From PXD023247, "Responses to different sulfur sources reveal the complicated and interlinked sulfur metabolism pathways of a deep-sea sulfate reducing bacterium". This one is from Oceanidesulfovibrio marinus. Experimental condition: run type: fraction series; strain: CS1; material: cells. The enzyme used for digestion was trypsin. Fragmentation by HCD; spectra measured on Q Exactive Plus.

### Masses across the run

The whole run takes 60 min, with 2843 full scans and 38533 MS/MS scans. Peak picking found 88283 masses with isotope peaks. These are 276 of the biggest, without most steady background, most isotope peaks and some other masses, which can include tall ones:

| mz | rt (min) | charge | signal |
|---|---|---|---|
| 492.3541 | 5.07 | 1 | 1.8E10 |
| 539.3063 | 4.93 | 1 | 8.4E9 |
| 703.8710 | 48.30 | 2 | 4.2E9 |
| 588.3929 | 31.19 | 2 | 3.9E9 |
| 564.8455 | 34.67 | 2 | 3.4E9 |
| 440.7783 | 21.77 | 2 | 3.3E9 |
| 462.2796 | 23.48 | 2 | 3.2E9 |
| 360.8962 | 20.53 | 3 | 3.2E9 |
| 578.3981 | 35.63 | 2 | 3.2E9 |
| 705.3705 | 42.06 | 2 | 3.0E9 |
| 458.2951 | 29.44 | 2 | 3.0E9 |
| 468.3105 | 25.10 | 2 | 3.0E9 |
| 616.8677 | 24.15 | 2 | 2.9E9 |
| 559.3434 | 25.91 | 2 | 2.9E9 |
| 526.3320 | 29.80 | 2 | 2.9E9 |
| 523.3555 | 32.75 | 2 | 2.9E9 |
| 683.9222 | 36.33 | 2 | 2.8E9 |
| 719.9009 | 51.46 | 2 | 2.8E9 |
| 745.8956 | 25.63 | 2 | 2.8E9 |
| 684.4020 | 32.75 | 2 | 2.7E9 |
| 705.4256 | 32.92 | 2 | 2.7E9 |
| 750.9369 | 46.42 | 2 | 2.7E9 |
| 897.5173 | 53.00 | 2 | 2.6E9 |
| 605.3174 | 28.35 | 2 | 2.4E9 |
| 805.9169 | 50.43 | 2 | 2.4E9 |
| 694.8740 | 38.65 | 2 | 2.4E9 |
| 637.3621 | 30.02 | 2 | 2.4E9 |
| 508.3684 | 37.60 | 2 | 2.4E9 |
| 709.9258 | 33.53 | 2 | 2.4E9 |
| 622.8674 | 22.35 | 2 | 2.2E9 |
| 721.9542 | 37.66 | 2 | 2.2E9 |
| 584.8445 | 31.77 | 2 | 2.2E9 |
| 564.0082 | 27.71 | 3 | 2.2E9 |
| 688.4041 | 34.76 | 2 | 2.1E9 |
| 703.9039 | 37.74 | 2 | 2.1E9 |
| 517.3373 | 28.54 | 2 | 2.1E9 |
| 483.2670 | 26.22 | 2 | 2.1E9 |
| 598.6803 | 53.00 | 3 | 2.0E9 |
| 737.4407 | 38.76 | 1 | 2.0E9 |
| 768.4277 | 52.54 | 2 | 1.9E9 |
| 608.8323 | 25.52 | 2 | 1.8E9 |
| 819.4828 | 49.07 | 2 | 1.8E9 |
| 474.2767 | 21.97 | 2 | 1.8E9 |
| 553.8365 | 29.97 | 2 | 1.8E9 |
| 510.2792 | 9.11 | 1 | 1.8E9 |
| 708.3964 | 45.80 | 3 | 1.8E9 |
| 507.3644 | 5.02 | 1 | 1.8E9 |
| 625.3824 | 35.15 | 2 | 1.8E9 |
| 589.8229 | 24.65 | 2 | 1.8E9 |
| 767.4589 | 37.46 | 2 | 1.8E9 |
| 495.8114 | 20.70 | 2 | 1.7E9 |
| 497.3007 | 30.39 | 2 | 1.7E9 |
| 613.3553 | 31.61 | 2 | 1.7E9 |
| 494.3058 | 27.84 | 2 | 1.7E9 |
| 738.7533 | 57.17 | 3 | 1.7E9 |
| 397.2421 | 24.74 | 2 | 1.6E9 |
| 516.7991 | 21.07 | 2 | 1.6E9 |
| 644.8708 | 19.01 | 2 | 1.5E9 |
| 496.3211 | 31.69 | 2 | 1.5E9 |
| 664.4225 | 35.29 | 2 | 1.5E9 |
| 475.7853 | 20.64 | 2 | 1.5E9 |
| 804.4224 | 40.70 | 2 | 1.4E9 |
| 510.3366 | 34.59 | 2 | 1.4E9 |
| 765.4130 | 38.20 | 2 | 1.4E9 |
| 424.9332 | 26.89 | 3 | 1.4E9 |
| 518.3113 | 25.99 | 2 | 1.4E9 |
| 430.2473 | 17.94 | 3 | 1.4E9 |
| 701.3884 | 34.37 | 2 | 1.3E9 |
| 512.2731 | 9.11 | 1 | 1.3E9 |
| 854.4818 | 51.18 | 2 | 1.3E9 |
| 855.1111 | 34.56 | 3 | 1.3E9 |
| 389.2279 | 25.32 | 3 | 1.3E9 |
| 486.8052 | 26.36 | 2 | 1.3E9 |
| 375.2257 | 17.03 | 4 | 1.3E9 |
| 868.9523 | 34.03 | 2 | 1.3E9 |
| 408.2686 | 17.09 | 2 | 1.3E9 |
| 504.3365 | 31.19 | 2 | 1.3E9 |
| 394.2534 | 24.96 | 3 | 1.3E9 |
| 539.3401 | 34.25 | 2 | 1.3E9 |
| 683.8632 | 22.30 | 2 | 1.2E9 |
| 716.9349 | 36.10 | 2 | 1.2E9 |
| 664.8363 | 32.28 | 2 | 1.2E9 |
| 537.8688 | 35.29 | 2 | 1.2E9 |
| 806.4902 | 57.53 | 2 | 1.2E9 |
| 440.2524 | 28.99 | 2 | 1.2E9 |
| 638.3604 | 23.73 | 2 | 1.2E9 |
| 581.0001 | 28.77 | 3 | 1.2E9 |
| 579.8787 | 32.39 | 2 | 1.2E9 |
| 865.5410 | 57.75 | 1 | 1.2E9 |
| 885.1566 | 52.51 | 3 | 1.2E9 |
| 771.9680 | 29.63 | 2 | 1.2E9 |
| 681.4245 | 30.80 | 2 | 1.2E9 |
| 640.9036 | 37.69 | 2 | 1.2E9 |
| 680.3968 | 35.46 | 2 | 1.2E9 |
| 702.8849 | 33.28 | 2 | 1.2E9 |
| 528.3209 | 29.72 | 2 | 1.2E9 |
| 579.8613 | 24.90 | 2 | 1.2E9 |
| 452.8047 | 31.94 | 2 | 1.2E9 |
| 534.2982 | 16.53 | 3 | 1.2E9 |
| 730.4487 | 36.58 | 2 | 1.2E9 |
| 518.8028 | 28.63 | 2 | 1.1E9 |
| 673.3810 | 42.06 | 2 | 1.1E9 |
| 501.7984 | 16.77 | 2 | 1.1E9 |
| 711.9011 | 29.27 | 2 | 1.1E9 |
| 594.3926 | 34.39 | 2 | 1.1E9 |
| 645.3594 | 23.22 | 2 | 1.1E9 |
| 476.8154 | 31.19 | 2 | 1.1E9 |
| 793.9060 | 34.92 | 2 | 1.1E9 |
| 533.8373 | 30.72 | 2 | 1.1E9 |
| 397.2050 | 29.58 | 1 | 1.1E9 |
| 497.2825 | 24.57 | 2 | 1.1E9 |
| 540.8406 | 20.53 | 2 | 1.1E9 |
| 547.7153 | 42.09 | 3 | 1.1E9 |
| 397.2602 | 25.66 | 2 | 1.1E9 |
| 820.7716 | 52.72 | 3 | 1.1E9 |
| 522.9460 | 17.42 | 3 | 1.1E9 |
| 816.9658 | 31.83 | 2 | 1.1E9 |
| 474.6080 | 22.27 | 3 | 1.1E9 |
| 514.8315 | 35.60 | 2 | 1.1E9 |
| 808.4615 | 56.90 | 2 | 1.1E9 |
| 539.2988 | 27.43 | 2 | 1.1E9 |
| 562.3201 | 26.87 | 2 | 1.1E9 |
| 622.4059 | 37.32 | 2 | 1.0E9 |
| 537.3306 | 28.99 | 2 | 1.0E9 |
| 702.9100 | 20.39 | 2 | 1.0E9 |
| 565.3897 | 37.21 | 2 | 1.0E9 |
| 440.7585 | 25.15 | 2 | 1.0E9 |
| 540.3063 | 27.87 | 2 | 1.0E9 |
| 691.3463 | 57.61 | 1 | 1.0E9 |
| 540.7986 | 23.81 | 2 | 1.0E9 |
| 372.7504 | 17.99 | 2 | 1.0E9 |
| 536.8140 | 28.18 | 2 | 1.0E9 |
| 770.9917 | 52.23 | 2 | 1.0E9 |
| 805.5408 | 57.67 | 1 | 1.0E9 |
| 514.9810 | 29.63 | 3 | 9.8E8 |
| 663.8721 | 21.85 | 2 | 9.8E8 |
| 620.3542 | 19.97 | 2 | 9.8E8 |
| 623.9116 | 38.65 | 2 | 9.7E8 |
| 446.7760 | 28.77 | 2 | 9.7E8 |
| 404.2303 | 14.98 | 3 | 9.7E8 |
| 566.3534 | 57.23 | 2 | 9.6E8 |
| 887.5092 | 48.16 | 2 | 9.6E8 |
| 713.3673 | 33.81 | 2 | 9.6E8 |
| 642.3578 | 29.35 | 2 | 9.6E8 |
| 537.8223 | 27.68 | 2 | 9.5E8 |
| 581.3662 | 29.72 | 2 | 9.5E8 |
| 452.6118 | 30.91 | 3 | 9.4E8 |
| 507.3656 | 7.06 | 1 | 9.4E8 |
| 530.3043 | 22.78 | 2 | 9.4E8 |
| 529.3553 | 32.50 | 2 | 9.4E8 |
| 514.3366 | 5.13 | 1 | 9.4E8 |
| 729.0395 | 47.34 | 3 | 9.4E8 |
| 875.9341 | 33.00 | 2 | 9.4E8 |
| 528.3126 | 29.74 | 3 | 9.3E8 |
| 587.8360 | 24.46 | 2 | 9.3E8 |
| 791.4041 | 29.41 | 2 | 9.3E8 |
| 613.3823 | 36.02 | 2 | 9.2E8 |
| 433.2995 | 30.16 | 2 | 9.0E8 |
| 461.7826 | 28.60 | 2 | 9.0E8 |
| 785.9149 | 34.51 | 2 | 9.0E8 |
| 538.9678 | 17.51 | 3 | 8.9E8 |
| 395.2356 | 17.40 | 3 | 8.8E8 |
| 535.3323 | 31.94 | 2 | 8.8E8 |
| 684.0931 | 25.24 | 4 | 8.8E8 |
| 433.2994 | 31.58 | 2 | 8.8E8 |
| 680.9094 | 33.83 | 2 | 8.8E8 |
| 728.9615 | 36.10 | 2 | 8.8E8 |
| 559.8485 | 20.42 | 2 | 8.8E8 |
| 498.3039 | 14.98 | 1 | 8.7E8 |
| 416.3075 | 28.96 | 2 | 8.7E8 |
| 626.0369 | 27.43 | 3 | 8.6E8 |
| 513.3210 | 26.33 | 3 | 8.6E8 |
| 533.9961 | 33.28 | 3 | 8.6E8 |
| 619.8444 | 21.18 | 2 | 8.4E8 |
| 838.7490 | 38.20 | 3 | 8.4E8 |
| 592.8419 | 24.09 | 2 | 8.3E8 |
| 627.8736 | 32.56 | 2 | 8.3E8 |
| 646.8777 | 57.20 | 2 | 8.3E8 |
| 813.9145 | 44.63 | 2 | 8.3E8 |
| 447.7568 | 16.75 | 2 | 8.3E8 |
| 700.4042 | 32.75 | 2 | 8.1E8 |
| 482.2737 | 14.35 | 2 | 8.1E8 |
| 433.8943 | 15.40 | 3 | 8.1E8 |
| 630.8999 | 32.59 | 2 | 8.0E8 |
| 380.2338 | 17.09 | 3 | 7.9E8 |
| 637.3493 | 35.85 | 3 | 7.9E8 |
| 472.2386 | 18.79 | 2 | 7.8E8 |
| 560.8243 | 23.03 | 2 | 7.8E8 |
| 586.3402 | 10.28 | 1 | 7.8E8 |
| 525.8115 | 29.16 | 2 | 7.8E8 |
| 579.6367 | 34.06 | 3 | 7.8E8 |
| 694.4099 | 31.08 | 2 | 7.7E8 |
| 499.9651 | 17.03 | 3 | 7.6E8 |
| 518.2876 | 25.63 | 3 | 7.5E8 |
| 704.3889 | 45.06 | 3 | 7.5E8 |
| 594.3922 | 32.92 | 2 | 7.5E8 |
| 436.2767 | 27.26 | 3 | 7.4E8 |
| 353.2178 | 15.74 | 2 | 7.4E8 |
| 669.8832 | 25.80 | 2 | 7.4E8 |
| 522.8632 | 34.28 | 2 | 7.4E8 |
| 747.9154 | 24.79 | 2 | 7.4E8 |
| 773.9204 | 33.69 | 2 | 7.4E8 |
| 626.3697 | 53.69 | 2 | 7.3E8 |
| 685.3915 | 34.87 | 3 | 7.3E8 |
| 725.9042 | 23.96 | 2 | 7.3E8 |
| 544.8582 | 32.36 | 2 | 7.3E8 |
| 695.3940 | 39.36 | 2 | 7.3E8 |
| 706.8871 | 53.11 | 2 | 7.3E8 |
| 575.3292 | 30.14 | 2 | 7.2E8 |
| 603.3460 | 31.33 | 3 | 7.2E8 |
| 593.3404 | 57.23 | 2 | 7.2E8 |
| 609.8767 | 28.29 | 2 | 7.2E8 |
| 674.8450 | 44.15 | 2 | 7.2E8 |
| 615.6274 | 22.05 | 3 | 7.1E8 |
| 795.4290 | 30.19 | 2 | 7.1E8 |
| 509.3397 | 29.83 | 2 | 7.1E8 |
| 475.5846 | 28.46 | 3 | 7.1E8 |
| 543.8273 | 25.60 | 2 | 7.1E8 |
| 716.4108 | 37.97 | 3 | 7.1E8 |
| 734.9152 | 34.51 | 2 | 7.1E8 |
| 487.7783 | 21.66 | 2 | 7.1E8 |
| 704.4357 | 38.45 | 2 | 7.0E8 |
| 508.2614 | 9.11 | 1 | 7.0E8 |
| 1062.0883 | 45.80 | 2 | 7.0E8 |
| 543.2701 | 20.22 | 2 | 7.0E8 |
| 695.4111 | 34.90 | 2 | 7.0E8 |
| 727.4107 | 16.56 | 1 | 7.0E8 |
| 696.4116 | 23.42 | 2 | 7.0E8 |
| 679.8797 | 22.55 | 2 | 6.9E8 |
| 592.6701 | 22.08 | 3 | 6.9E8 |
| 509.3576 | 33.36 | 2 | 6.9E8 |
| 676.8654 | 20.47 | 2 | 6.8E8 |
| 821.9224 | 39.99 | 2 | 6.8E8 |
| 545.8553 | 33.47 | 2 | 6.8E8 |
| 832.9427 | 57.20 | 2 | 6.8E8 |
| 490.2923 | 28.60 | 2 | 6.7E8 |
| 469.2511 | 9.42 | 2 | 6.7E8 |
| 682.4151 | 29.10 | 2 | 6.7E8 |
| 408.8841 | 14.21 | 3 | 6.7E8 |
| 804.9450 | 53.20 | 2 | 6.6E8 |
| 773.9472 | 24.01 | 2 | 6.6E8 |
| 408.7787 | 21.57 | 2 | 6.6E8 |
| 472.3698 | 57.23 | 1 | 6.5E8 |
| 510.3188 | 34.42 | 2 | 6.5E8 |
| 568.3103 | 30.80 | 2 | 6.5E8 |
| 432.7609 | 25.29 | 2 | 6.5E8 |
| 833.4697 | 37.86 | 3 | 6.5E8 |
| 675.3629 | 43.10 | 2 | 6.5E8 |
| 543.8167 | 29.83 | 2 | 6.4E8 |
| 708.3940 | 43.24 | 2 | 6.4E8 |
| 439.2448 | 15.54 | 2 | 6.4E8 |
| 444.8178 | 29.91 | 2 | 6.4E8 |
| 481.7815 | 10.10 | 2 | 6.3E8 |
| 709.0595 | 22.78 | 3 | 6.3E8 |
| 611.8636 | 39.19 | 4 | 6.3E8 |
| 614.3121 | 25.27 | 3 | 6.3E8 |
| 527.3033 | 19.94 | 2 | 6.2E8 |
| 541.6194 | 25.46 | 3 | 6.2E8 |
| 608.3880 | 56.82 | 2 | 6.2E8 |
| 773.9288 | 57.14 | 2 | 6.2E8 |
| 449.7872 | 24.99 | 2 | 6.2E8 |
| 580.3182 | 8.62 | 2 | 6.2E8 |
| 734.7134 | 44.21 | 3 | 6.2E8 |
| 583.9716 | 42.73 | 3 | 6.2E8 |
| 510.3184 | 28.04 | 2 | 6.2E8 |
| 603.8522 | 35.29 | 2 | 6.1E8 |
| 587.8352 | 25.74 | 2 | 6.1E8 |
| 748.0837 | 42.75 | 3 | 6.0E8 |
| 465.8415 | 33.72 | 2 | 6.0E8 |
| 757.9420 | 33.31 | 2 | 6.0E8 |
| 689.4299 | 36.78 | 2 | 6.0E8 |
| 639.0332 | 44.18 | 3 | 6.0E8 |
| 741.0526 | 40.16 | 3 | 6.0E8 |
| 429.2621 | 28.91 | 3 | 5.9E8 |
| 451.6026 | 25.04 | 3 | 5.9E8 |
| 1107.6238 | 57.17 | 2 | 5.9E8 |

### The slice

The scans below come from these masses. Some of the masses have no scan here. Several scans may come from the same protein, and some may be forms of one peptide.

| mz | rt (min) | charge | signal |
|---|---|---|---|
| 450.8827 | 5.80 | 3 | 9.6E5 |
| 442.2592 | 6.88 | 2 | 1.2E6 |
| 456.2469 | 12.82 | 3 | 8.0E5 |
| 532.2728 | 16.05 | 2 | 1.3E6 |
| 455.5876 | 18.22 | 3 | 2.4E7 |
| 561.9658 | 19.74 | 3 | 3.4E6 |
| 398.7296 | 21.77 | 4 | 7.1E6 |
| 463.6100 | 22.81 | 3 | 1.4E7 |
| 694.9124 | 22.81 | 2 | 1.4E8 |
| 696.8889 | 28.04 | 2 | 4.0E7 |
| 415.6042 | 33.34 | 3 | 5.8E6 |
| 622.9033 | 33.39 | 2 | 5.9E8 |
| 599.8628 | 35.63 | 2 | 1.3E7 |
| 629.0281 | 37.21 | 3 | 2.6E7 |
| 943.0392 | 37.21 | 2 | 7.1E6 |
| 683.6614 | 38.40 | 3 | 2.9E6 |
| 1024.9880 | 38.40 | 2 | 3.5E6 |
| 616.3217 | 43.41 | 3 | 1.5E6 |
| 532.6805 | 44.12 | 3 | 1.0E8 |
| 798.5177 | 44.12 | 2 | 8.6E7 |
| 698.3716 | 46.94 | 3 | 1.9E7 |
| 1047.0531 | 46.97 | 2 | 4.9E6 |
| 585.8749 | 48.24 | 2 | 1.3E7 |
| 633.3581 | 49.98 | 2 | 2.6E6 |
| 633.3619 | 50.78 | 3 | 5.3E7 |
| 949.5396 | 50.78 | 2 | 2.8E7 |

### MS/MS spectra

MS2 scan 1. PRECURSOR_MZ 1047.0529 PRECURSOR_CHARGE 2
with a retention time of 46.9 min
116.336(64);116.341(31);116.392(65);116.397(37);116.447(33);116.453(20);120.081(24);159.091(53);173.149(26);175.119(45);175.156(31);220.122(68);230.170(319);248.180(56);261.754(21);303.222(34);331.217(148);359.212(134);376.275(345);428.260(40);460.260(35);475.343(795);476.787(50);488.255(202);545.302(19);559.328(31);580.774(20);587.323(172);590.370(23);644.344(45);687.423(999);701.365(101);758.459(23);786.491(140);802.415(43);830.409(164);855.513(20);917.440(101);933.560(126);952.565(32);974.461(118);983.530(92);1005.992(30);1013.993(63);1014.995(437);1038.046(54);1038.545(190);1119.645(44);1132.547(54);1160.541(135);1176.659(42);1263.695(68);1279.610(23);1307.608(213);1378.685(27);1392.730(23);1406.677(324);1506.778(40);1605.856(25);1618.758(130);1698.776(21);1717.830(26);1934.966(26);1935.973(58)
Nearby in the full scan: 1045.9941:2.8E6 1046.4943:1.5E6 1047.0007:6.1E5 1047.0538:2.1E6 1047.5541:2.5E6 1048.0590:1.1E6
Candidate: (+229.16)-EEVNESGWFVPDVK(+229.16)
Certainty: 0.99
Protein: Molybdopterin-dependent oxidoreductase (DQK91_09125, A0A6P1ZGC5)
Labelled peaks:
y4	687.42
y2	475.34
y1	376.28
b10	1406.68
tag ion	230.17
b9	1307.61
b2	488.26
precursor-NH3++	1038.55
b3	587.32
b5	830.41
a1	331.22
y5	786.49
b8	1160.54
b1	359.21
b12	1618.76
y6	933.56
b7	974.46
b4	701.37
b6	917.44
y9	1263.70
a8	1132.55
precursor-H2O++	1038.05
imm W	159.09
y7	1119.65
a5	802.42
y8	1176.66
y11	1506.78
a2	460.26
a3	559.33
a10	1378.69
b13	1717.83
y12	1605.86
imm F	120.08
a9	1279.61
y3	590.37
y10	1392.73

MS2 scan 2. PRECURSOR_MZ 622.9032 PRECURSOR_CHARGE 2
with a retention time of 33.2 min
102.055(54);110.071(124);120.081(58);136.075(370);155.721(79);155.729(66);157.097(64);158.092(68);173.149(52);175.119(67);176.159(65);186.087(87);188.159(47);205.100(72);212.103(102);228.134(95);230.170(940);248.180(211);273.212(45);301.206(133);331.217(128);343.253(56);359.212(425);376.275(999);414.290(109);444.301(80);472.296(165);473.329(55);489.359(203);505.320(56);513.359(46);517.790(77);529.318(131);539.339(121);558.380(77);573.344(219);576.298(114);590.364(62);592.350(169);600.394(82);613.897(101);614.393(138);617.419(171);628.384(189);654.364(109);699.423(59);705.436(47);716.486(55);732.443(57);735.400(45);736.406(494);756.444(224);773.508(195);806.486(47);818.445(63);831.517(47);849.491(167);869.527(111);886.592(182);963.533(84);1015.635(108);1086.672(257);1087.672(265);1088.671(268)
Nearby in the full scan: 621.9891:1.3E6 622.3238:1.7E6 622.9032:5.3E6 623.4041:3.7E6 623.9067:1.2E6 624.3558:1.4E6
Candidate: (+229.16)-ELGVQIK(+229.16)
Certainty: 0.99
Protein: Translation initiation factor IF-2 (infB, A0A6P1ZGM7)
Labelled peaks:
y1	376.28
tag ion	230.17
b1	359.21
b5	756.44
y2	489.36
y5	773.51
b4	628.38
y6	886.59
y3	617.42
b2	472.30
precursor-NH3++	614.39
b3	529.32
a1	331.22
b6	869.53
precursor-H2O++	613.90
y3-NH3	600.39
a2	444.30
y4	716.49
imm E	102.06

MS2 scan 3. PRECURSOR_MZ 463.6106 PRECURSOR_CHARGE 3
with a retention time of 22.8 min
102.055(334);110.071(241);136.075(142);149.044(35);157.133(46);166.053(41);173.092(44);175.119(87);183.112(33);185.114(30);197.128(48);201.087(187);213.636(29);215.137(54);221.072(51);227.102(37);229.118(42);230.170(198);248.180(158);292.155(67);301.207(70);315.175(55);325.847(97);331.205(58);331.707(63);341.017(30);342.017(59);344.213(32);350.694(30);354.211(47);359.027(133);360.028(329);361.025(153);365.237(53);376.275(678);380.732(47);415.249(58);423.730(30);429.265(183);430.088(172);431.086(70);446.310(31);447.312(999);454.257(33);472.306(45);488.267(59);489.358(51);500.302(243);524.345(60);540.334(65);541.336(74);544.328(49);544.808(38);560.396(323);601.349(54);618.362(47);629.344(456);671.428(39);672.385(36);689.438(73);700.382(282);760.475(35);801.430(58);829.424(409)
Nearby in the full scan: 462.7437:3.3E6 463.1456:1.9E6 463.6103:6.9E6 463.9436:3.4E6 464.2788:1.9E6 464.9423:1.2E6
Candidate: (+229.16)-AQAEAELAK(+229.16)
Certainty: 0.99
Protein: Translation initiation factor IF-2 (infB, A0A6P1ZGM7)
Labelled peaks:
y2	447.31
y1	376.28
b4	629.34
b6	829.42
imm E	102.06
y3	560.40
b5	700.38
b3	500.30
tag ion	230.17
internal-AE	201.09
b2	429.27
y4	689.44
b1	301.21
a6	801.43
a4	601.35
a3	472.31
internal-AE-CO	173.09
y4-H2O	671.43
y8++	544.81
a5	672.39
y5	760.48

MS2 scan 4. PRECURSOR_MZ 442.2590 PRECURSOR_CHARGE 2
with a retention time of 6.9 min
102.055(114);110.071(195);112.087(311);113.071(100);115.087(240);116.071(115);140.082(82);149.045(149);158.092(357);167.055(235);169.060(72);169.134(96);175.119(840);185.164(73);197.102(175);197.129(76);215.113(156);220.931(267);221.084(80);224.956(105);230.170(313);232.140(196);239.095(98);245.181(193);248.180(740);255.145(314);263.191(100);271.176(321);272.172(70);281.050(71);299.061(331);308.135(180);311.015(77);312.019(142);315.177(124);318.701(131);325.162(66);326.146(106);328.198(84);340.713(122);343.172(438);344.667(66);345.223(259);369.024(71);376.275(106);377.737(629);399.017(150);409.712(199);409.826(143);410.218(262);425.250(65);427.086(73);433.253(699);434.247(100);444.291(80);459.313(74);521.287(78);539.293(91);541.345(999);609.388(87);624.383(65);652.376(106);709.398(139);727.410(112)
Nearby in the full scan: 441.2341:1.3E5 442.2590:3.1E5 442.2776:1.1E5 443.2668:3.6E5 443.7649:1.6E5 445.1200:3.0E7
Candidate: EGRPVLGR
Certainty: 0.99
Protein: PhoH-like protein (DQK91_15110, A0A6P1ZEE7)
Labelled peaks:
y5	541.35
y1	175.12
precursor-H2O++	433.25
y7++	377.74
b3	343.17
y1-NH3	158.09
y5++	271.18
imm R-NH3	112.09
y3	345.22
y2	232.14
y2-NH3	215.11
b7	709.40
a3	315.18
y6-NH3++	340.71
a1	102.06
b3-NH3	326.15
b6	652.38
internal-PV-CO	169.13
b5	539.29
y3-NH3	328.20
y4	444.29
b5-H2O	521.29
internal-PV	197.13
b2-H2O	169.06
b3-H2O	325.16
a6	624.38

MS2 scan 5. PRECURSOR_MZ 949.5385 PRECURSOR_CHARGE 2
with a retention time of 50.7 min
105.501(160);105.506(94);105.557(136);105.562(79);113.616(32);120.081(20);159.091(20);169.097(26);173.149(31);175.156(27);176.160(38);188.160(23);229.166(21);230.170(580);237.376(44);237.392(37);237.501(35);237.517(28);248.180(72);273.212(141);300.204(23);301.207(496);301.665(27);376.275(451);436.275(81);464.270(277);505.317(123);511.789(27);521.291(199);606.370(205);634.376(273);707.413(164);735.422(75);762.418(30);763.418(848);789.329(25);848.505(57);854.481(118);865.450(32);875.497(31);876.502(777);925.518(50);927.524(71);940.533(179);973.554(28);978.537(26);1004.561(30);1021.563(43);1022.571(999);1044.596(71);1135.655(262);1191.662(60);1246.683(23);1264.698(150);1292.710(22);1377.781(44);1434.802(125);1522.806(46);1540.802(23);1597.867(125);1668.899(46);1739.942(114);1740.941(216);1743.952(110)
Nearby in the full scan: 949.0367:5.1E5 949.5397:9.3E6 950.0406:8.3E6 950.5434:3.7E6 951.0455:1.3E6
Candidate: (+229.16)-AYGLELPAFTTEK(+229.16)
Certainty: 0.99
Protein: Molybdopterin-dependent oxidoreductase (DQK91_09125, A0A6P1ZGC5)
Labelled peaks:
y7	1022.57
b5	763.42
b6	876.50
tag ion	230.17
b1	301.21
y1	376.28
b2	464.27
b4	634.38
y8	1135.66
y3	606.37
b3	521.29
precursor-H2O++	940.53
y4	707.41
y9	1264.70
a1	273.21
y12	1597.87
y11	1434.80
y2	505.32
y5	854.48
a2	436.28
a5	735.42
b8	1044.60
b9	1191.66
a6	848.51
y6	925.52
b12	1522.81
y10	1377.78
y7-H2O	1004.56
b7	973.55
y7++	511.79
internal-PA	169.10
y9-H2O	1246.68
b10	1292.71
imm F	120.08

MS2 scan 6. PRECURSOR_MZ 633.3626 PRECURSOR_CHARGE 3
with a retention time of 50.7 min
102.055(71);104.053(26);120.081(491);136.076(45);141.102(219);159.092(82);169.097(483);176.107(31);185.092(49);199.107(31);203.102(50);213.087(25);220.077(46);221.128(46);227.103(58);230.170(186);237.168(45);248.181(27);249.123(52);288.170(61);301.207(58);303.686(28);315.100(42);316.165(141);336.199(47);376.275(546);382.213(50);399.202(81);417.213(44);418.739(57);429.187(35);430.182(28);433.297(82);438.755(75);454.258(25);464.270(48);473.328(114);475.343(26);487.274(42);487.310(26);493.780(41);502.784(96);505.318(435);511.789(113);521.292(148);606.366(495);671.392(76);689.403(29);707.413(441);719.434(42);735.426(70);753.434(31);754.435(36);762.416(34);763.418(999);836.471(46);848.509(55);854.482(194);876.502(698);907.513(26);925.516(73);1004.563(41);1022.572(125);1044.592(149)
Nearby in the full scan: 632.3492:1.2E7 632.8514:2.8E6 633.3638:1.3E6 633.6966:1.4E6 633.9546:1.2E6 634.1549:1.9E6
The same neutral mass as scan 5, in a different charge state and at about the same time. Shared peaks include scan 5's y1, y2, y3, y4, y5, y6, y7 and y7++.
Candidate: (+229.16)-AYGLELPAFTTEK(+229.16)
Certainty: 0.99
Protein: Molybdopterin-dependent oxidoreductase (DQK91_09125, A0A6P1ZGC5)
Labelled peaks:
b5	763.42
b6	876.50
y1	376.28
y3	606.37
imm F	120.08
internal-PA	169.10
y4	707.41
y2	505.32
internal-PA-CO	141.10
y5	854.48
tag ion	230.17
b8	1044.59
b3	521.29
internal-PAF	316.17
y7	1022.57
y7++	511.79
y7-H2O++	502.78
y6	925.52
imm E	102.06
a5	735.43
b1	301.21
y5-H2O++	418.74
a6	848.51
internal-FT	249.12
internal-TT	203.10
internal-TT-H2O	185.09
b2	464.27
internal-FT-CO	221.13
y5-H2O	836.47
imm Y	136.08
internal-PAFT	417.21
y7-H2O	1004.56
y4-H2O	689.40
y3++	303.69
y2-H2O	487.31
y6-H2O	907.51
y6-H2O++	454.26

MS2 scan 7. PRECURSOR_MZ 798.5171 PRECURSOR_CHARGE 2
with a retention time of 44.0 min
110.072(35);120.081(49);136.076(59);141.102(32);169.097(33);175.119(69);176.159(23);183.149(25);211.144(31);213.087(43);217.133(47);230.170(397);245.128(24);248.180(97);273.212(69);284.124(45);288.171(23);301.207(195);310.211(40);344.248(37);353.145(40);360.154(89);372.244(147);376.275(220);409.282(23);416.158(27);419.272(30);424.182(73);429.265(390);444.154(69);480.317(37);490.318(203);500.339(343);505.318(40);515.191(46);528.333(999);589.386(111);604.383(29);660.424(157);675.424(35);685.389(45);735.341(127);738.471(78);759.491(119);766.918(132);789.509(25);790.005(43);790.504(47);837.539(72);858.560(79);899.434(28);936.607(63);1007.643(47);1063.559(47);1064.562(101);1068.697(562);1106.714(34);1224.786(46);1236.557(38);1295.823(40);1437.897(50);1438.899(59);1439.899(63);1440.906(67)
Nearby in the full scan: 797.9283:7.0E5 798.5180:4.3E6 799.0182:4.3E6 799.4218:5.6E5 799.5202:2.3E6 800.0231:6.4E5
Candidate: (+229.16)-AAGVPIVVAVNK(+229.16)
Certainty: 0.99
Protein: Translation initiation factor IF-2 (infB, A0A6P1ZGM7)
Labelled peaks:
b4	528.33
y8	1068.70
tag ion	230.17
b3	429.27
a4	500.34
y1	376.28
y2	490.32
b1	301.21
y4	660.42
b2	372.24
y5	759.49
y3	589.39
y6	858.56
b6	738.47
b7	837.54
a1	273.21
b8	936.61
b9	1007.64
precursor-NH3++ isotope	790.50
y10	1224.79
precursor-NH3++	790.01
y11	1295.82
internal-VPI	310.21
internal-PIVVA	480.32
a2	344.25
b10	1106.71
internal-PI	211.14
y10-NH3++	604.38
internal-PI-CO	183.15
precursor-H2O++	789.51
internal-VPIV	409.28

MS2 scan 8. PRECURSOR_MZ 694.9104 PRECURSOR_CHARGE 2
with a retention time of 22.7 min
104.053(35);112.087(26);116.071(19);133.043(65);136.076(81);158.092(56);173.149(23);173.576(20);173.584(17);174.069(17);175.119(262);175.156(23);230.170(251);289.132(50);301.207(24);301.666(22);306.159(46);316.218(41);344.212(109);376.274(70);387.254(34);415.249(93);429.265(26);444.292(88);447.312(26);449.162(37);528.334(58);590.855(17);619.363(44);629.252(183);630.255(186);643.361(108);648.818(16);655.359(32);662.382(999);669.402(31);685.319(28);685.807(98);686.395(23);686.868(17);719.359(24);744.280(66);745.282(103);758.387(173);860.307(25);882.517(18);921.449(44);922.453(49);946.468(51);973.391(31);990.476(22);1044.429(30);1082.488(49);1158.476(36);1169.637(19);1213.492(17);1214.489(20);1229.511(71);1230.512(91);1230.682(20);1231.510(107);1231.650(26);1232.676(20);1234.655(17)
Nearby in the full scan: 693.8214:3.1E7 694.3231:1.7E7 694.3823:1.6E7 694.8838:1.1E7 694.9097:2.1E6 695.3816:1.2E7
The same neutral mass as scan 3, at another charge and at about the same time. The peaks in common include scan 3's b1, b2, y1 and y2.
Candidate: (+229.16)-AQAEAELAK(+229.16)
Certainty: 0.90
Protein: Translation initiation factor IF-2 (infB, A0A6P1ZGM7)
Labelled peaks:
tag ion	230.17
y1	376.27
b2	429.27
y2	447.31
b1	301.21
precursor-NH3++	686.40
Likely co-fragmented peptide: (+229.16)-NAIDDYC(+57.02)MR [z=2] - y1 175.12, y2 306.16, b2 415.25, b3 528.33, y4 629.25, b4 643.36, y5 744.28, b5 758.39, b6 921.45

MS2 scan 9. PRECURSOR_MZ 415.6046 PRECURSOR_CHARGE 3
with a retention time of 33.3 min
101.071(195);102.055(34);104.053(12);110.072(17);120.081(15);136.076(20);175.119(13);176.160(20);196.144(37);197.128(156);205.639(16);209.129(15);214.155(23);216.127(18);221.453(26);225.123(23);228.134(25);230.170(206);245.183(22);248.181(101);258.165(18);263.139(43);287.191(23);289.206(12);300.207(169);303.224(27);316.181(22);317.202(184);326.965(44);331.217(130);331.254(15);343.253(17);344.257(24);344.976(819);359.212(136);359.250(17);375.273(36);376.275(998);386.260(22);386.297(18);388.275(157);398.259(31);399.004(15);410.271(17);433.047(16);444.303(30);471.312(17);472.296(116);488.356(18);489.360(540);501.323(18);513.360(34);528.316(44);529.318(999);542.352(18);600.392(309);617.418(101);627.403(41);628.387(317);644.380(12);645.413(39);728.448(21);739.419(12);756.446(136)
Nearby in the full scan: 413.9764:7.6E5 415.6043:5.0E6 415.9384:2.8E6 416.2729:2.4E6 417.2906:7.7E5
The same neutral mass as scan 2, in a different charge state and at about the same time. The peaks in common include scan 2's b1, b2, b3, b4, b5, y1, y2 and y3.
Candidate: (+229.16)-ELGVQIK(+229.16)
Certainty: 0.98
Protein: Translation initiation factor IF-2 (infB, A0A6P1ZGM7)
Labelled peaks:
b3	529.32
y1	376.28
y2	489.36
b4	628.39
y3-NH3	600.39
tag ion	230.17
imm Q	101.07
b1	359.21
b5	756.45
a1	331.22
b2	472.30
y3	617.42
imm E	102.06
a2	444.30
internal-VQ	228.13
y2++	245.18
a5	728.45
a3	501.32
y1-NH3	359.25
b5-NH3	739.42

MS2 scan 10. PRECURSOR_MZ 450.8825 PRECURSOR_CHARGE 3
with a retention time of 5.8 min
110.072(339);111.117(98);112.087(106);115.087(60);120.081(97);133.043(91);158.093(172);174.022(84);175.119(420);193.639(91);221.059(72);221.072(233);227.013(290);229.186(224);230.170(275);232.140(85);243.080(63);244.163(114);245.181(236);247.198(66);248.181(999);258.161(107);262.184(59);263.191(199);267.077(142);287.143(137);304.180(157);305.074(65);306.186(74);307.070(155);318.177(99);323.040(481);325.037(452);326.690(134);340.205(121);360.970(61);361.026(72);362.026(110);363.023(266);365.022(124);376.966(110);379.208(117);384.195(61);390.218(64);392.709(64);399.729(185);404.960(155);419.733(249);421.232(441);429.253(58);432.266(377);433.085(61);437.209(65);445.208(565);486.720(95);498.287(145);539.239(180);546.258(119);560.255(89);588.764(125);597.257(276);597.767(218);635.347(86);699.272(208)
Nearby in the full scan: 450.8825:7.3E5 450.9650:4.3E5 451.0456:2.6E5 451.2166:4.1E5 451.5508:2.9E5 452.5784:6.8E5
Candidate: (+229.16)-REHC(+57.02)C(+57.02)FGR
Certainty: 0.99
Protein: Maltokinase (treS, A0A6P1ZFK0)
Labelled peaks:
precursor-NH3+++	445.21
y1	175.12
imm H	110.07
tag ion	230.17
y5	699.27
y4	539.24
y1-NH3	158.09
b2-NH3	498.29
b3++	326.69
b7++	588.76
y3	379.21
b2++	258.16
imm R-NH3	112.09
b3-NH3++	318.18
imm F	120.08
b5++	486.72
b1++	193.64
imm C(cam)	133.04
b6++	560.26
b3-NH3	635.35
y2	232.14

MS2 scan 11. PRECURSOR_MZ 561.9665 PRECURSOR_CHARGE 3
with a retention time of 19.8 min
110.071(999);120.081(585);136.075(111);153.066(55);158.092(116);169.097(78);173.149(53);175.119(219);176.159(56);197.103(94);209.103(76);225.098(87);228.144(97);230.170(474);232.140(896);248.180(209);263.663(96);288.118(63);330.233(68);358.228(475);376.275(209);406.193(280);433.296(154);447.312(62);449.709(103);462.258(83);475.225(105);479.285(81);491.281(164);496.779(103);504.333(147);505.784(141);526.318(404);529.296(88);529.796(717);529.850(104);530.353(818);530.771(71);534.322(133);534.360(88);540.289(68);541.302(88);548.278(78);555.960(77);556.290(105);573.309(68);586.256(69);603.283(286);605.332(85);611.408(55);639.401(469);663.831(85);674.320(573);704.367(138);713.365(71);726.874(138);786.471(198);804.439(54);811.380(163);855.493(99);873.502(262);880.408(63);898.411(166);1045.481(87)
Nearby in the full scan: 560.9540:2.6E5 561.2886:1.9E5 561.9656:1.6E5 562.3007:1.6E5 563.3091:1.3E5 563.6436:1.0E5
Candidate: (+229.16)-QPAIFSHAQQDGR
Certainty: 0.99
Protein: Class I SAM-dependent methyltransferase (DQK91_10300, A0A6P1ZJ54)
Labelled peaks:
imm H	110.07
y2	232.14
imm F	120.08
y6	674.32
b1	358.23
tag ion	230.17
b4	639.40
b3	526.32
y5	603.28
y7++	406.19
b6	873.50
y1	175.12
b5	786.47
y8	898.41
y7	811.38
b7++	505.78
b11++	726.87
y1-NH3	158.09
precursor-NH3+++	556.29
y4	475.23
b7-H2O++	496.78
y8++	449.71
b6-H2O	855.49
internal-SH-CO	197.10
b8++	541.30
internal-SH	225.10
y9	1045.48
y12++	663.83
b9++	605.33
internal-PA	169.10
precursor-H2O+++	555.96
internal-HA	209.10
y5-NH3	586.26
a1	330.23
y8-H2O	880.41
a4	611.41

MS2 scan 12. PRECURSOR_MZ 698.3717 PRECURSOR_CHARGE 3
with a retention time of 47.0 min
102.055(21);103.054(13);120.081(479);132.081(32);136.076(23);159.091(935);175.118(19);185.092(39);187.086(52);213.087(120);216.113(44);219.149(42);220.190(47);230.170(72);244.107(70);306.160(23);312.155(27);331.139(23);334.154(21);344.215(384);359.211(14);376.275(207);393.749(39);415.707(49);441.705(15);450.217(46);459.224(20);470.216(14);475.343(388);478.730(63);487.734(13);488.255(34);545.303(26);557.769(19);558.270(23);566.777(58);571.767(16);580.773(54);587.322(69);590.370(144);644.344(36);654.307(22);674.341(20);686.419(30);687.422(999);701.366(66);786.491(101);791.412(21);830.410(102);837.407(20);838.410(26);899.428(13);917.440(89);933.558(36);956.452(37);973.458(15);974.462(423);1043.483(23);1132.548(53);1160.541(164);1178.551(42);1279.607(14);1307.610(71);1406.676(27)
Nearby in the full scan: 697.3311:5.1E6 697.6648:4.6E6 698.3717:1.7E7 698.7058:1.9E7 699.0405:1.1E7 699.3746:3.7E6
Same neutral mass as scan 1, in a different charge state and at about the same time. Recurring here: that scan's b9, b10, y1, y2, y3, y4, y5 and y6.
Candidate: (+229.16)-EEVNESGWFVPDVK(+229.16)
Certainty: 0.99
Protein: Molybdopterin-dependent oxidoreductase (DQK91_09125, A0A6P1ZGC5)
Labelled peaks:
y4	687.42
imm W	159.09
imm F	120.08
b7	974.46
y2	475.34
y4++	344.22
y1	376.28
b8	1160.54
y3	590.37
internal-PD	213.09
b5	830.41
y5	786.49
b6	917.44
tag ion	230.17
b9	1307.61
internal-GW	244.11
b3	587.32
b4	701.37
a8	1132.55
internal-GW-CO	216.11
internal-PD-CO	185.09
y5++	393.75
b7-H2O	956.45
y6	933.56
b2	488.26
internal-VPD	312.16
b10	1406.68
internal-WF-CO	306.16
internal-SGW	331.14
imm E	102.06
internal-WF	334.15
internal-FVPD	459.22
b1	359.21
a9	1279.61
b6-H2O	899.43

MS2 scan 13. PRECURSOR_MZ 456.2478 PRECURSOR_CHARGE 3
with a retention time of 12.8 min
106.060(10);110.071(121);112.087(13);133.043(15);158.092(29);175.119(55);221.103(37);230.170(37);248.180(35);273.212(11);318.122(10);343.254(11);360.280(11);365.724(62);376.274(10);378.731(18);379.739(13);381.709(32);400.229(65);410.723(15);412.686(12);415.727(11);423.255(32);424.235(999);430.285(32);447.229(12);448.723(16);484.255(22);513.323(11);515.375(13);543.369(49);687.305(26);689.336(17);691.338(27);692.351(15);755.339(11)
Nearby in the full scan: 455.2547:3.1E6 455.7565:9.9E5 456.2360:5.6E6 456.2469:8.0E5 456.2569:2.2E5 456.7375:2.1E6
Candidate: (+229.16)-VTIHGDDPQR
Certainty: 0.80
Other possibilities: none of these (0.20)
Protein: PhoH-like protein (DQK91_15110, A0A6P1ZEE7), if the peptide is right
Labelled peaks:
imm H	110.07
y3	400.23
y1	175.12
b3	543.37
tag ion	230.17
b2	430.29
y1-NH3	158.09
y6	687.31
b7++	484.26
imm R-NH3	112.09
a3	515.38
y7++	412.69

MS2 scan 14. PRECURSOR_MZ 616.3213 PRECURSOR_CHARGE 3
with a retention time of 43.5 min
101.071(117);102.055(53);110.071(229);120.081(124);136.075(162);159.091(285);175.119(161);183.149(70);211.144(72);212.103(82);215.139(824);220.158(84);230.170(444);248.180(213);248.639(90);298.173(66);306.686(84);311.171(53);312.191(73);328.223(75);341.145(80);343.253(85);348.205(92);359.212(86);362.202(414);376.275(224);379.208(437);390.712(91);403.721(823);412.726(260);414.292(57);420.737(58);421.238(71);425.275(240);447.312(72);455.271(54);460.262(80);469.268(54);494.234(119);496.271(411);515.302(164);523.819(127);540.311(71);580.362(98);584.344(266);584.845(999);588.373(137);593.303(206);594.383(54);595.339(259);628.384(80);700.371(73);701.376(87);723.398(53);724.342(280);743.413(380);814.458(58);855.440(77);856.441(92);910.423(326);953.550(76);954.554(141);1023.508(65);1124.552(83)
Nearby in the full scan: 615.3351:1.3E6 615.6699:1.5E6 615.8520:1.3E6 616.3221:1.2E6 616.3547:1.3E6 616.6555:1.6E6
Candidate: (+229.16)-EHVQTLWMVN(+0.98)GFR
Certainty: 0.99
Protein: Molybdopterin-dependent oxidoreductase (DQK91_09125, A0A6P1ZGC5)
Labelled peaks:
internal-TL	215.14
b5-H2O++	403.72
tag ion	230.17
y3	379.21
b4++	362.20
b2	496.27
y7	910.42
imm W	159.09
y6	724.34
b5++	412.73
b3	595.34
imm H	110.07
y5	593.30
y1	175.12
imm F	120.08
y4	494.23
imm Q	101.07
b2++	248.64
b1	359.21
y9	1124.55
b6-H2O++	460.26
b3++	298.17
y8	1023.51
b6++	469.27
imm E	102.06
b4	723.40

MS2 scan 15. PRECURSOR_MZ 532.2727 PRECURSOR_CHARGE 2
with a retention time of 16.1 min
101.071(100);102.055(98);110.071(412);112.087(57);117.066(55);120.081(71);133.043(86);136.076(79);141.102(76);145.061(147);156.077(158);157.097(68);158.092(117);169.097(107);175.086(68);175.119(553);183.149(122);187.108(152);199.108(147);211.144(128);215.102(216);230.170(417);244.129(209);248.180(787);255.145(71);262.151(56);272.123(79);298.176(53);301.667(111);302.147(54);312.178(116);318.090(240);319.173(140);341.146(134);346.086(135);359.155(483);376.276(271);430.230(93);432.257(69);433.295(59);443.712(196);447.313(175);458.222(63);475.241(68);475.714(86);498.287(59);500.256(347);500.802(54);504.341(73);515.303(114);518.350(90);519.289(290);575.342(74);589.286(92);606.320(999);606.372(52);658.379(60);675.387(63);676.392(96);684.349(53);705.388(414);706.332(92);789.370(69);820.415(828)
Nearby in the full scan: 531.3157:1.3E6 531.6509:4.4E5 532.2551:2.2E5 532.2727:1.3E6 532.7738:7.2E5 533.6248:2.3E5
Candidate: SGVDVSSLGSR
Certainty: 0.99
Protein: PhoH-like protein (DQK91_15110, A0A6P1ZEE7)
Labelled peaks:
y6	606.32
y8	820.42
y1	175.12
b4	359.16
y7	705.39
y5	519.29
internal-VD	215.10
b3	244.13
internal-VS	187.11
b2	145.06
y3	319.17
b4-H2O	341.15
y1-NH3	158.09
internal-VS-H2O	169.10
a5	430.23
internal-GVD	272.12
y4	432.26
internal-GV	157.10
b5	458.22
imm R-NH3	112.09
y2	262.15
a2	117.07
y3-NH3	302.15

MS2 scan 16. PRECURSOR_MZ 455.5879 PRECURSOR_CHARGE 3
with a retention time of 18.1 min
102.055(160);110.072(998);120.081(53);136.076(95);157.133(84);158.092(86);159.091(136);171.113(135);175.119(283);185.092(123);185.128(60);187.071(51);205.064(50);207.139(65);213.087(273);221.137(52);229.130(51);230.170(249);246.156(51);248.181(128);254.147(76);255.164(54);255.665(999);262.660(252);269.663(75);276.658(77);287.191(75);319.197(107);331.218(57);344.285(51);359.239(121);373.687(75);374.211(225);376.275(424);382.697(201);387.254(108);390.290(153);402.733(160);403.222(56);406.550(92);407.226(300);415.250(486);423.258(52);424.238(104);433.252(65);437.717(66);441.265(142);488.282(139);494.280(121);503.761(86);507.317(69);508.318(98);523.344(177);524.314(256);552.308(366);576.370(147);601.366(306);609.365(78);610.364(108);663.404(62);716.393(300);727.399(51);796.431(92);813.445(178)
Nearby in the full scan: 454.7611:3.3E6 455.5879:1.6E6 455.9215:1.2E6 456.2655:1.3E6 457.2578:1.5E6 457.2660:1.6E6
Candidate: (+229.16)-GQHPDLEIAR
Certainty: 0.99
Protein: Maltokinase (treS, A0A6P1ZFK0)
Labelled peaks:
imm H	110.07
b2	415.25
b3	552.31
y5	601.37
y7++	407.23
y6	716.39
y1	175.12
internal-PD	213.09
a3	524.31
tag ion	230.17
b5++	382.70
y7	813.45
imm E	102.06
y4	488.28
internal-PD-CO	185.09
y3	359.24
a2	387.25
y1-NH3	158.09
b7++	503.76
internal-IA-CO	157.13
b3++	276.66
b1	287.19
internal-IA	185.13
y2	246.16
y2-NH3	229.13

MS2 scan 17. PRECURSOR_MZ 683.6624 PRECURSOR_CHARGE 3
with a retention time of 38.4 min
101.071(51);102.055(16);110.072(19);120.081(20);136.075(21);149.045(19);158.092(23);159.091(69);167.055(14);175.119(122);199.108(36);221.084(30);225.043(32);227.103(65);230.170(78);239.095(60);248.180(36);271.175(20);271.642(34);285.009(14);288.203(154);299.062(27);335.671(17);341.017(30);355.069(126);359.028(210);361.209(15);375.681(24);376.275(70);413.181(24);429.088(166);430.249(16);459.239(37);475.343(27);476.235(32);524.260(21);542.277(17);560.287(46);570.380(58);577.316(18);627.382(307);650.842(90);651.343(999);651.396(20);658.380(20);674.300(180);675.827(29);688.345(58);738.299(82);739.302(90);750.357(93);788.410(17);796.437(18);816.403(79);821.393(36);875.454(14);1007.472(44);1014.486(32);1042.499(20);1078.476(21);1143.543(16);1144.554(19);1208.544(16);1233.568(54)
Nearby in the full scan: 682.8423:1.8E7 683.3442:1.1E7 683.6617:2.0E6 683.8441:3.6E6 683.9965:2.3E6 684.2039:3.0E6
Candidate: (+229.16)-NDTQQPEWAPEWYR
Certainty: 0.99
Protein: Maltokinase (treS, A0A6P1ZFK0)
Labelled peaks:
y1	175.12
y5	750.36
b5	816.40
tag ion	230.17
imm W	159.09
b4	688.35
y9	1233.57
imm Q	101.07
b3	560.29
y7	1007.47
b2	459.24
y6	821.39
y5++	375.68
y1-NH3	158.09
y3	524.26
imm Y	136.08
b7	1042.50
b3-H2O	542.28
a5	788.41
imm E	102.06

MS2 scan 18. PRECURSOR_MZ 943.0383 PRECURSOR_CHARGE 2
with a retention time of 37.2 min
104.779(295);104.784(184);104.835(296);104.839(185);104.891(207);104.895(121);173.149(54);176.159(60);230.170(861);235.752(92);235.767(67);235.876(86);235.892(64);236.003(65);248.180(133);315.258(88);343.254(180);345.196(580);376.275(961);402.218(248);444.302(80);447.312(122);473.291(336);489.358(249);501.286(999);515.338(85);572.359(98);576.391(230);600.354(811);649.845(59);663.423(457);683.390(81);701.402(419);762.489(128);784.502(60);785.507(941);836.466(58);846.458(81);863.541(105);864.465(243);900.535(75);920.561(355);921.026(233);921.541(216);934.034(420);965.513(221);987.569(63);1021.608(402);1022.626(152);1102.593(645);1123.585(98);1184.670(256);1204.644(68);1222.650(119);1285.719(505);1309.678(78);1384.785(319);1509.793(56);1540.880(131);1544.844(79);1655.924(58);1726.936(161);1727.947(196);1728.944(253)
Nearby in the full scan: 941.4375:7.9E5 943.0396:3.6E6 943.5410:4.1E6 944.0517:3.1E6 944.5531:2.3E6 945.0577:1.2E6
Candidate: (+229.16)-DGVVTYTGTVSSLK(+229.16)
Certainty: 0.99
Protein: Translation initiation factor IF-2 (infB, A0A6P1ZGM7)
Labelled peaks:
b3	501.29
y1	376.28
tag ion	230.17
b4	600.35
b1	345.20
y10	1285.72
y4	663.42
precursor-H2O++	934.03
b5	701.40
y8	1021.61
y7	920.56
a3	473.29
y11	1384.79
y9	1184.67
y2	489.36
b2	402.22
b6	864.47
y3	576.39
b7	965.51
y13	1540.88
y5	762.49
b10	1222.65
y6	863.54
b9	1123.59
a4	572.36
b6-H2O	846.46
b5-H2O	683.39
b11	1309.68
b10-H2O	1204.64
a6	836.47
b13	1509.79

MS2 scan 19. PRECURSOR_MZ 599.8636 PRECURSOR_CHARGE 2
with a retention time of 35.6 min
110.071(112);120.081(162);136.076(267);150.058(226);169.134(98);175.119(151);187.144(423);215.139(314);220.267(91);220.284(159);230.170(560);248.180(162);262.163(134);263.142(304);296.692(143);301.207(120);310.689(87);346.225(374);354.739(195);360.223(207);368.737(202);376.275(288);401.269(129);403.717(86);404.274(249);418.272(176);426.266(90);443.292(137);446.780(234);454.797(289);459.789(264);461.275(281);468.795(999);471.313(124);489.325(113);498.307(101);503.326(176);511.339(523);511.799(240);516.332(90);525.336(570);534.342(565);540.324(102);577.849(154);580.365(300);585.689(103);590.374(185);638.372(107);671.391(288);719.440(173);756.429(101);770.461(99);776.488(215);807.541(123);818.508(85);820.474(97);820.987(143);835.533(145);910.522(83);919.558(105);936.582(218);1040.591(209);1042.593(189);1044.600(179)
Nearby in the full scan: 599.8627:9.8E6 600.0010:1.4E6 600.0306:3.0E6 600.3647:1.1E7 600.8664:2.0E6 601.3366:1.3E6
Candidate: (+229.16)-GRPPVVTIM
Certainty: 0.95
Protein: Translation initiation factor IF-2 (infB, A0A6P1ZGM7)
Labelled peaks:
b7++	468.80
b8++	525.34
tag ion	230.17
y2	263.14
b7-H2O++	459.79
y1	150.06
b7	936.58
b5-NH3++	360.22
b5++	368.74
b6++	418.27
b5-NH3	719.44
b6	835.53
b2	443.29
a6	807.54
b7-NH3	919.56
y7	756.43
b8-H2O++	516.33
b2-NH3	426.27
b4-NH3++	310.69
b6-NH3	818.51

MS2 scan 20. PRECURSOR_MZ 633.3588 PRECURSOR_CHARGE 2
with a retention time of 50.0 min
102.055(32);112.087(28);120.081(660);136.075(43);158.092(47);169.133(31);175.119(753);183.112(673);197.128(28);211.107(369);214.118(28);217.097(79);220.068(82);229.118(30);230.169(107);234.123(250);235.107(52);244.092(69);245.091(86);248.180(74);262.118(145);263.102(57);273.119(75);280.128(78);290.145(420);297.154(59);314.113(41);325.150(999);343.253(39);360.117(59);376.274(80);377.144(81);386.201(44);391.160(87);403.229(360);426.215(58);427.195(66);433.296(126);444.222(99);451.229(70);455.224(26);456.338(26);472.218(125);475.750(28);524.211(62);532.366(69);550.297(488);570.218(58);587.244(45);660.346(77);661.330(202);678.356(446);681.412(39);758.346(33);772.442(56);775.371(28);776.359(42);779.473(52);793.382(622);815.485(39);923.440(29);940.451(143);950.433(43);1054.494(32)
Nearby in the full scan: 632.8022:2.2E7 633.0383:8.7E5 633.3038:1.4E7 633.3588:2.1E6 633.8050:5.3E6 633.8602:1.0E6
Candidate: unidentified

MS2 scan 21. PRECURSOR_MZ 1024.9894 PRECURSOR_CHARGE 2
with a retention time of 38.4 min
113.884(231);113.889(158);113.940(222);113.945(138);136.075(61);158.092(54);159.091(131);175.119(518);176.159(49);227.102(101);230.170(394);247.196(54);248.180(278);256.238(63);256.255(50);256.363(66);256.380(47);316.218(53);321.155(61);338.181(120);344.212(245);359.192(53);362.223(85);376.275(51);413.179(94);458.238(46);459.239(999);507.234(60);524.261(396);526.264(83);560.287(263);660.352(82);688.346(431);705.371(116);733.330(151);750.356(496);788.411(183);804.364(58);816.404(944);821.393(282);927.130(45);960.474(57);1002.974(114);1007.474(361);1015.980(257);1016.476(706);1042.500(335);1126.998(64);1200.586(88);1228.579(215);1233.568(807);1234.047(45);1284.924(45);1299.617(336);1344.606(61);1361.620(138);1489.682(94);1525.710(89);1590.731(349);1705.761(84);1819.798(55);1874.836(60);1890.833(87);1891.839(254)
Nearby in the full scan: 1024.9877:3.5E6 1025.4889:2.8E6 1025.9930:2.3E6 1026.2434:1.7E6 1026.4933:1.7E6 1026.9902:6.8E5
The same neutral mass as scan 17, at another charge and at about the same time. Recurring here: scan 17's b5, b7, y1, y3, y5, y6, y7 and y9.
Candidate: (+229.16)-NDTQQPEWAPEWYR
Certainty: 0.99
Protein: Maltokinase (treS, A0A6P1ZFK0)
Labelled peaks:
b2	459.24
b5	816.40
y9	1233.57
precursor-NH3++	1016.48
y1	175.12
y5	750.36
b4	688.35
y3	524.26
tag ion	230.17
y7	1007.47
y12	1590.73
b9	1299.62
b7	1042.50
y6	821.39
b3	560.29
precursor-H2O++	1015.98
b1	344.21
b8	1228.58
a5	788.41
y5-NH3	733.33
y10	1361.62
imm W	159.09
y2	338.18
internal-PE	227.10
internal-PEW	413.18
y11	1489.68
b11	1525.71
a8	1200.59
y13	1705.76
a4	660.35
y2-NH3	321.16
imm Y	136.08
y10-NH3	1344.61
y3-NH3	507.23
y6-NH3	804.36
y1-NH3	158.09
a1	316.22

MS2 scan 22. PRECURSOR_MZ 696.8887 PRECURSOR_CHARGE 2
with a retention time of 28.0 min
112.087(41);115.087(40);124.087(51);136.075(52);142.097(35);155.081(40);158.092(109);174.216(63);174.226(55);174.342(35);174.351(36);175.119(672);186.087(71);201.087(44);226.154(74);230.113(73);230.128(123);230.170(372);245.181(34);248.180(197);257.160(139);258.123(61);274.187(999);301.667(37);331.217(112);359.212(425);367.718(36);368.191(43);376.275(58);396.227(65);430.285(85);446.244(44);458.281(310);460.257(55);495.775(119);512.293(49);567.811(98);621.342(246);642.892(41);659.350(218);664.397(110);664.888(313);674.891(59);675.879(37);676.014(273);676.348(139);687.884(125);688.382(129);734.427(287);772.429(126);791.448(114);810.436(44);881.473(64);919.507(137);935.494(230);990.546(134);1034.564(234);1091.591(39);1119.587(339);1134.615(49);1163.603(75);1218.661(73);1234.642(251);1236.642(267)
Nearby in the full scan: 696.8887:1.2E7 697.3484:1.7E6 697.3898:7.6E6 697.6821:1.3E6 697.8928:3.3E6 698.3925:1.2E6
Candidate: (+229.16)-EVYLGQAEVR
Certainty: 0.99
Protein: Translation initiation factor IF-2 (infB, A0A6P1ZGM7)
Labelled peaks:
y2	274.19
y1	175.12
b1	359.21
tag ion	230.17
b8	1119.59
b2	458.28
b4	734.43
b3	621.34
y9	1034.56
y8	935.49
y6	659.35
y2-NH3	257.16
b6	919.51
b7	990.55
precursor-H2O++ isotope	688.38
y7	772.43
precursor-H2O++	687.88
b5	791.45
a1	331.22
y1-NH3	158.09
a2	430.29
b9	1218.66
internal-GQ	186.09
imm Y	136.08
internal-AE	201.09
imm R-NH3	112.09
a8	1091.59
y5++	301.67

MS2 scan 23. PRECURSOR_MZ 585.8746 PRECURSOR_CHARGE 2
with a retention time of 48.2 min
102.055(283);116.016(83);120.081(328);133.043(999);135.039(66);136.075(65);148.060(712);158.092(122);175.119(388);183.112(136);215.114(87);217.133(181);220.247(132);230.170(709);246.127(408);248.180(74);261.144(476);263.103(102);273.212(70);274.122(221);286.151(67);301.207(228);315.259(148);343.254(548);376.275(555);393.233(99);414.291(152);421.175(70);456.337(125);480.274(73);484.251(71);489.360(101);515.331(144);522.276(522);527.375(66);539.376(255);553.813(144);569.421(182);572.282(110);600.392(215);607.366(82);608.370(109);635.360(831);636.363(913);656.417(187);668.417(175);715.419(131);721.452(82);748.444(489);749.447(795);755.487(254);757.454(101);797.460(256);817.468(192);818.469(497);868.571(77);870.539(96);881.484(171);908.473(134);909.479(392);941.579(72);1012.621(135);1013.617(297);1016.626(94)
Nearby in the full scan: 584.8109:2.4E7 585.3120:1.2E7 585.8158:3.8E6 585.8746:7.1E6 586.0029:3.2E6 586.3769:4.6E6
Candidate: (+229.16)-ALLEVIAGR
Certainty: 0.90
Protein: Maltokinase (treS, A0A6P1ZFK0)
Labelled peaks:
tag ion	230.17
y1	175.12
imm E	102.06
b5	755.49
b1	301.21
b4	656.42
b2	414.29
y5	515.33
y1-NH3	158.09
y7	757.45
y8	870.54
y2-NH3	215.11
b6	868.57
a1	273.21
y3-NH3	286.15
b3	527.38

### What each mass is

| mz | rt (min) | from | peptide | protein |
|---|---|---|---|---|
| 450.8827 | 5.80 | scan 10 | (+229.16)-REHC(+57.02)C(+57.02)FGR | treS |
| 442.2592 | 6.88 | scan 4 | EGRPVLGR | PhoH-like protein (A0A6P1ZEE7) |
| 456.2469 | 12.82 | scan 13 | (+229.16)-VTIHGDDPQR (uncertain) | PhoH-like protein (A0A6P1ZEE7), if the peptide is right |
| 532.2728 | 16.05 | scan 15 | SGVDVSSLGSR | PhoH-like protein (A0A6P1ZEE7) |
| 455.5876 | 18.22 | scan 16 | (+229.16)-GQHPDLEIAR | treS |
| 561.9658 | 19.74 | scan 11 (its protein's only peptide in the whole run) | (+229.16)-QPAIFSHAQQDGR | Class I SAM-dependent methyltransferase (A0A6P1ZJ54) (rests on one peptide) |
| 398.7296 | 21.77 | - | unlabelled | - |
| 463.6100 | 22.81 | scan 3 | (+229.16)-AQAEAELAK(+229.16) | infB |
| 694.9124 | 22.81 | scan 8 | (+229.16)-AQAEAELAK(+229.16) | infB |
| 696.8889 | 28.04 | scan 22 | (+229.16)-EVYLGQAEVR | infB |
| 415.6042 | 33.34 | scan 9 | (+229.16)-ELGVQIK(+229.16) | infB |
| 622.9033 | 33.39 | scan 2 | (+229.16)-ELGVQIK(+229.16) | infB |
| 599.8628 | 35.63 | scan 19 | (+229.16)-GRPPVVTIM | infB |
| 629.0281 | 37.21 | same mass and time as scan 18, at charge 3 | (+229.16)-DGVVTYTGTVSSLK(+229.16) | infB |
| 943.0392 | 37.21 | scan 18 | (+229.16)-DGVVTYTGTVSSLK(+229.16) | infB |
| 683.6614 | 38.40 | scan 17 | (+229.16)-NDTQQPEWAPEWYR | treS |
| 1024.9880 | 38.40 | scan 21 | (+229.16)-NDTQQPEWAPEWYR | treS |
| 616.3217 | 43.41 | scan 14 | (+229.16)-EHVQTLWMVN(+0.98)GFR | Molybdopterin-dependent oxidoreductase (A0A6P1ZGC5) |
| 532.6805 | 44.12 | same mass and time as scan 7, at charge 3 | (+229.16)-AAGVPIVVAVNK(+229.16) | infB |
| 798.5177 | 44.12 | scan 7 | (+229.16)-AAGVPIVVAVNK(+229.16) | infB |
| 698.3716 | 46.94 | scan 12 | (+229.16)-EEVNESGWFVPDVK(+229.16) | Molybdopterin-dependent oxidoreductase (A0A6P1ZGC5) |
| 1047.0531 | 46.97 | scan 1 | (+229.16)-EEVNESGWFVPDVK(+229.16) | Molybdopterin-dependent oxidoreductase (A0A6P1ZGC5) |
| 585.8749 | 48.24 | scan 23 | (+229.16)-ALLEVIAGR | treS |
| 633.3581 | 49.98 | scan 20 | unlabelled | - |
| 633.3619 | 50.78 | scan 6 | (+229.16)-AYGLELPAFTTEK(+229.16) | Molybdopterin-dependent oxidoreductase (A0A6P1ZGC5) |
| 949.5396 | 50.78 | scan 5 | (+229.16)-AYGLELPAFTTEK(+229.16) | Molybdopterin-dependent oxidoreductase (A0A6P1ZGC5) |

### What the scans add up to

- Scans 1, 5, 6, 12 and 14: 3 peptides of Molybdopterin-dependent oxidoreductase (DQK91_09125, A0A6P1ZGC5). These scans cover residues 28-54 and 64-76 of its 156 residues.
- Scans 2, 3, 7, 8, 9, 18, 19 and 22: 6 peptides of Translation initiation factor IF-2 (infB, A0A6P1ZGM7). These scans cover residues 25-31, 278-286, 475-483, 574-585, 878-887 and 919-932 of its 976 residues.
- Scans 4 and 15: 2 peptides of PhoH-like protein (DQK91_15110, A0A6P1ZEE7). These scans cover residues 37-47 and 74-81 of its 329 residues. Scan 13 may belong here too.
- Scans 10, 16, 17, 21 and 23: 4 peptides of Maltokinase (treS, A0A6P1ZFK0). These scans cover residues 7-20, 465-472, 702-710 and 770-779 of its 1118 residues.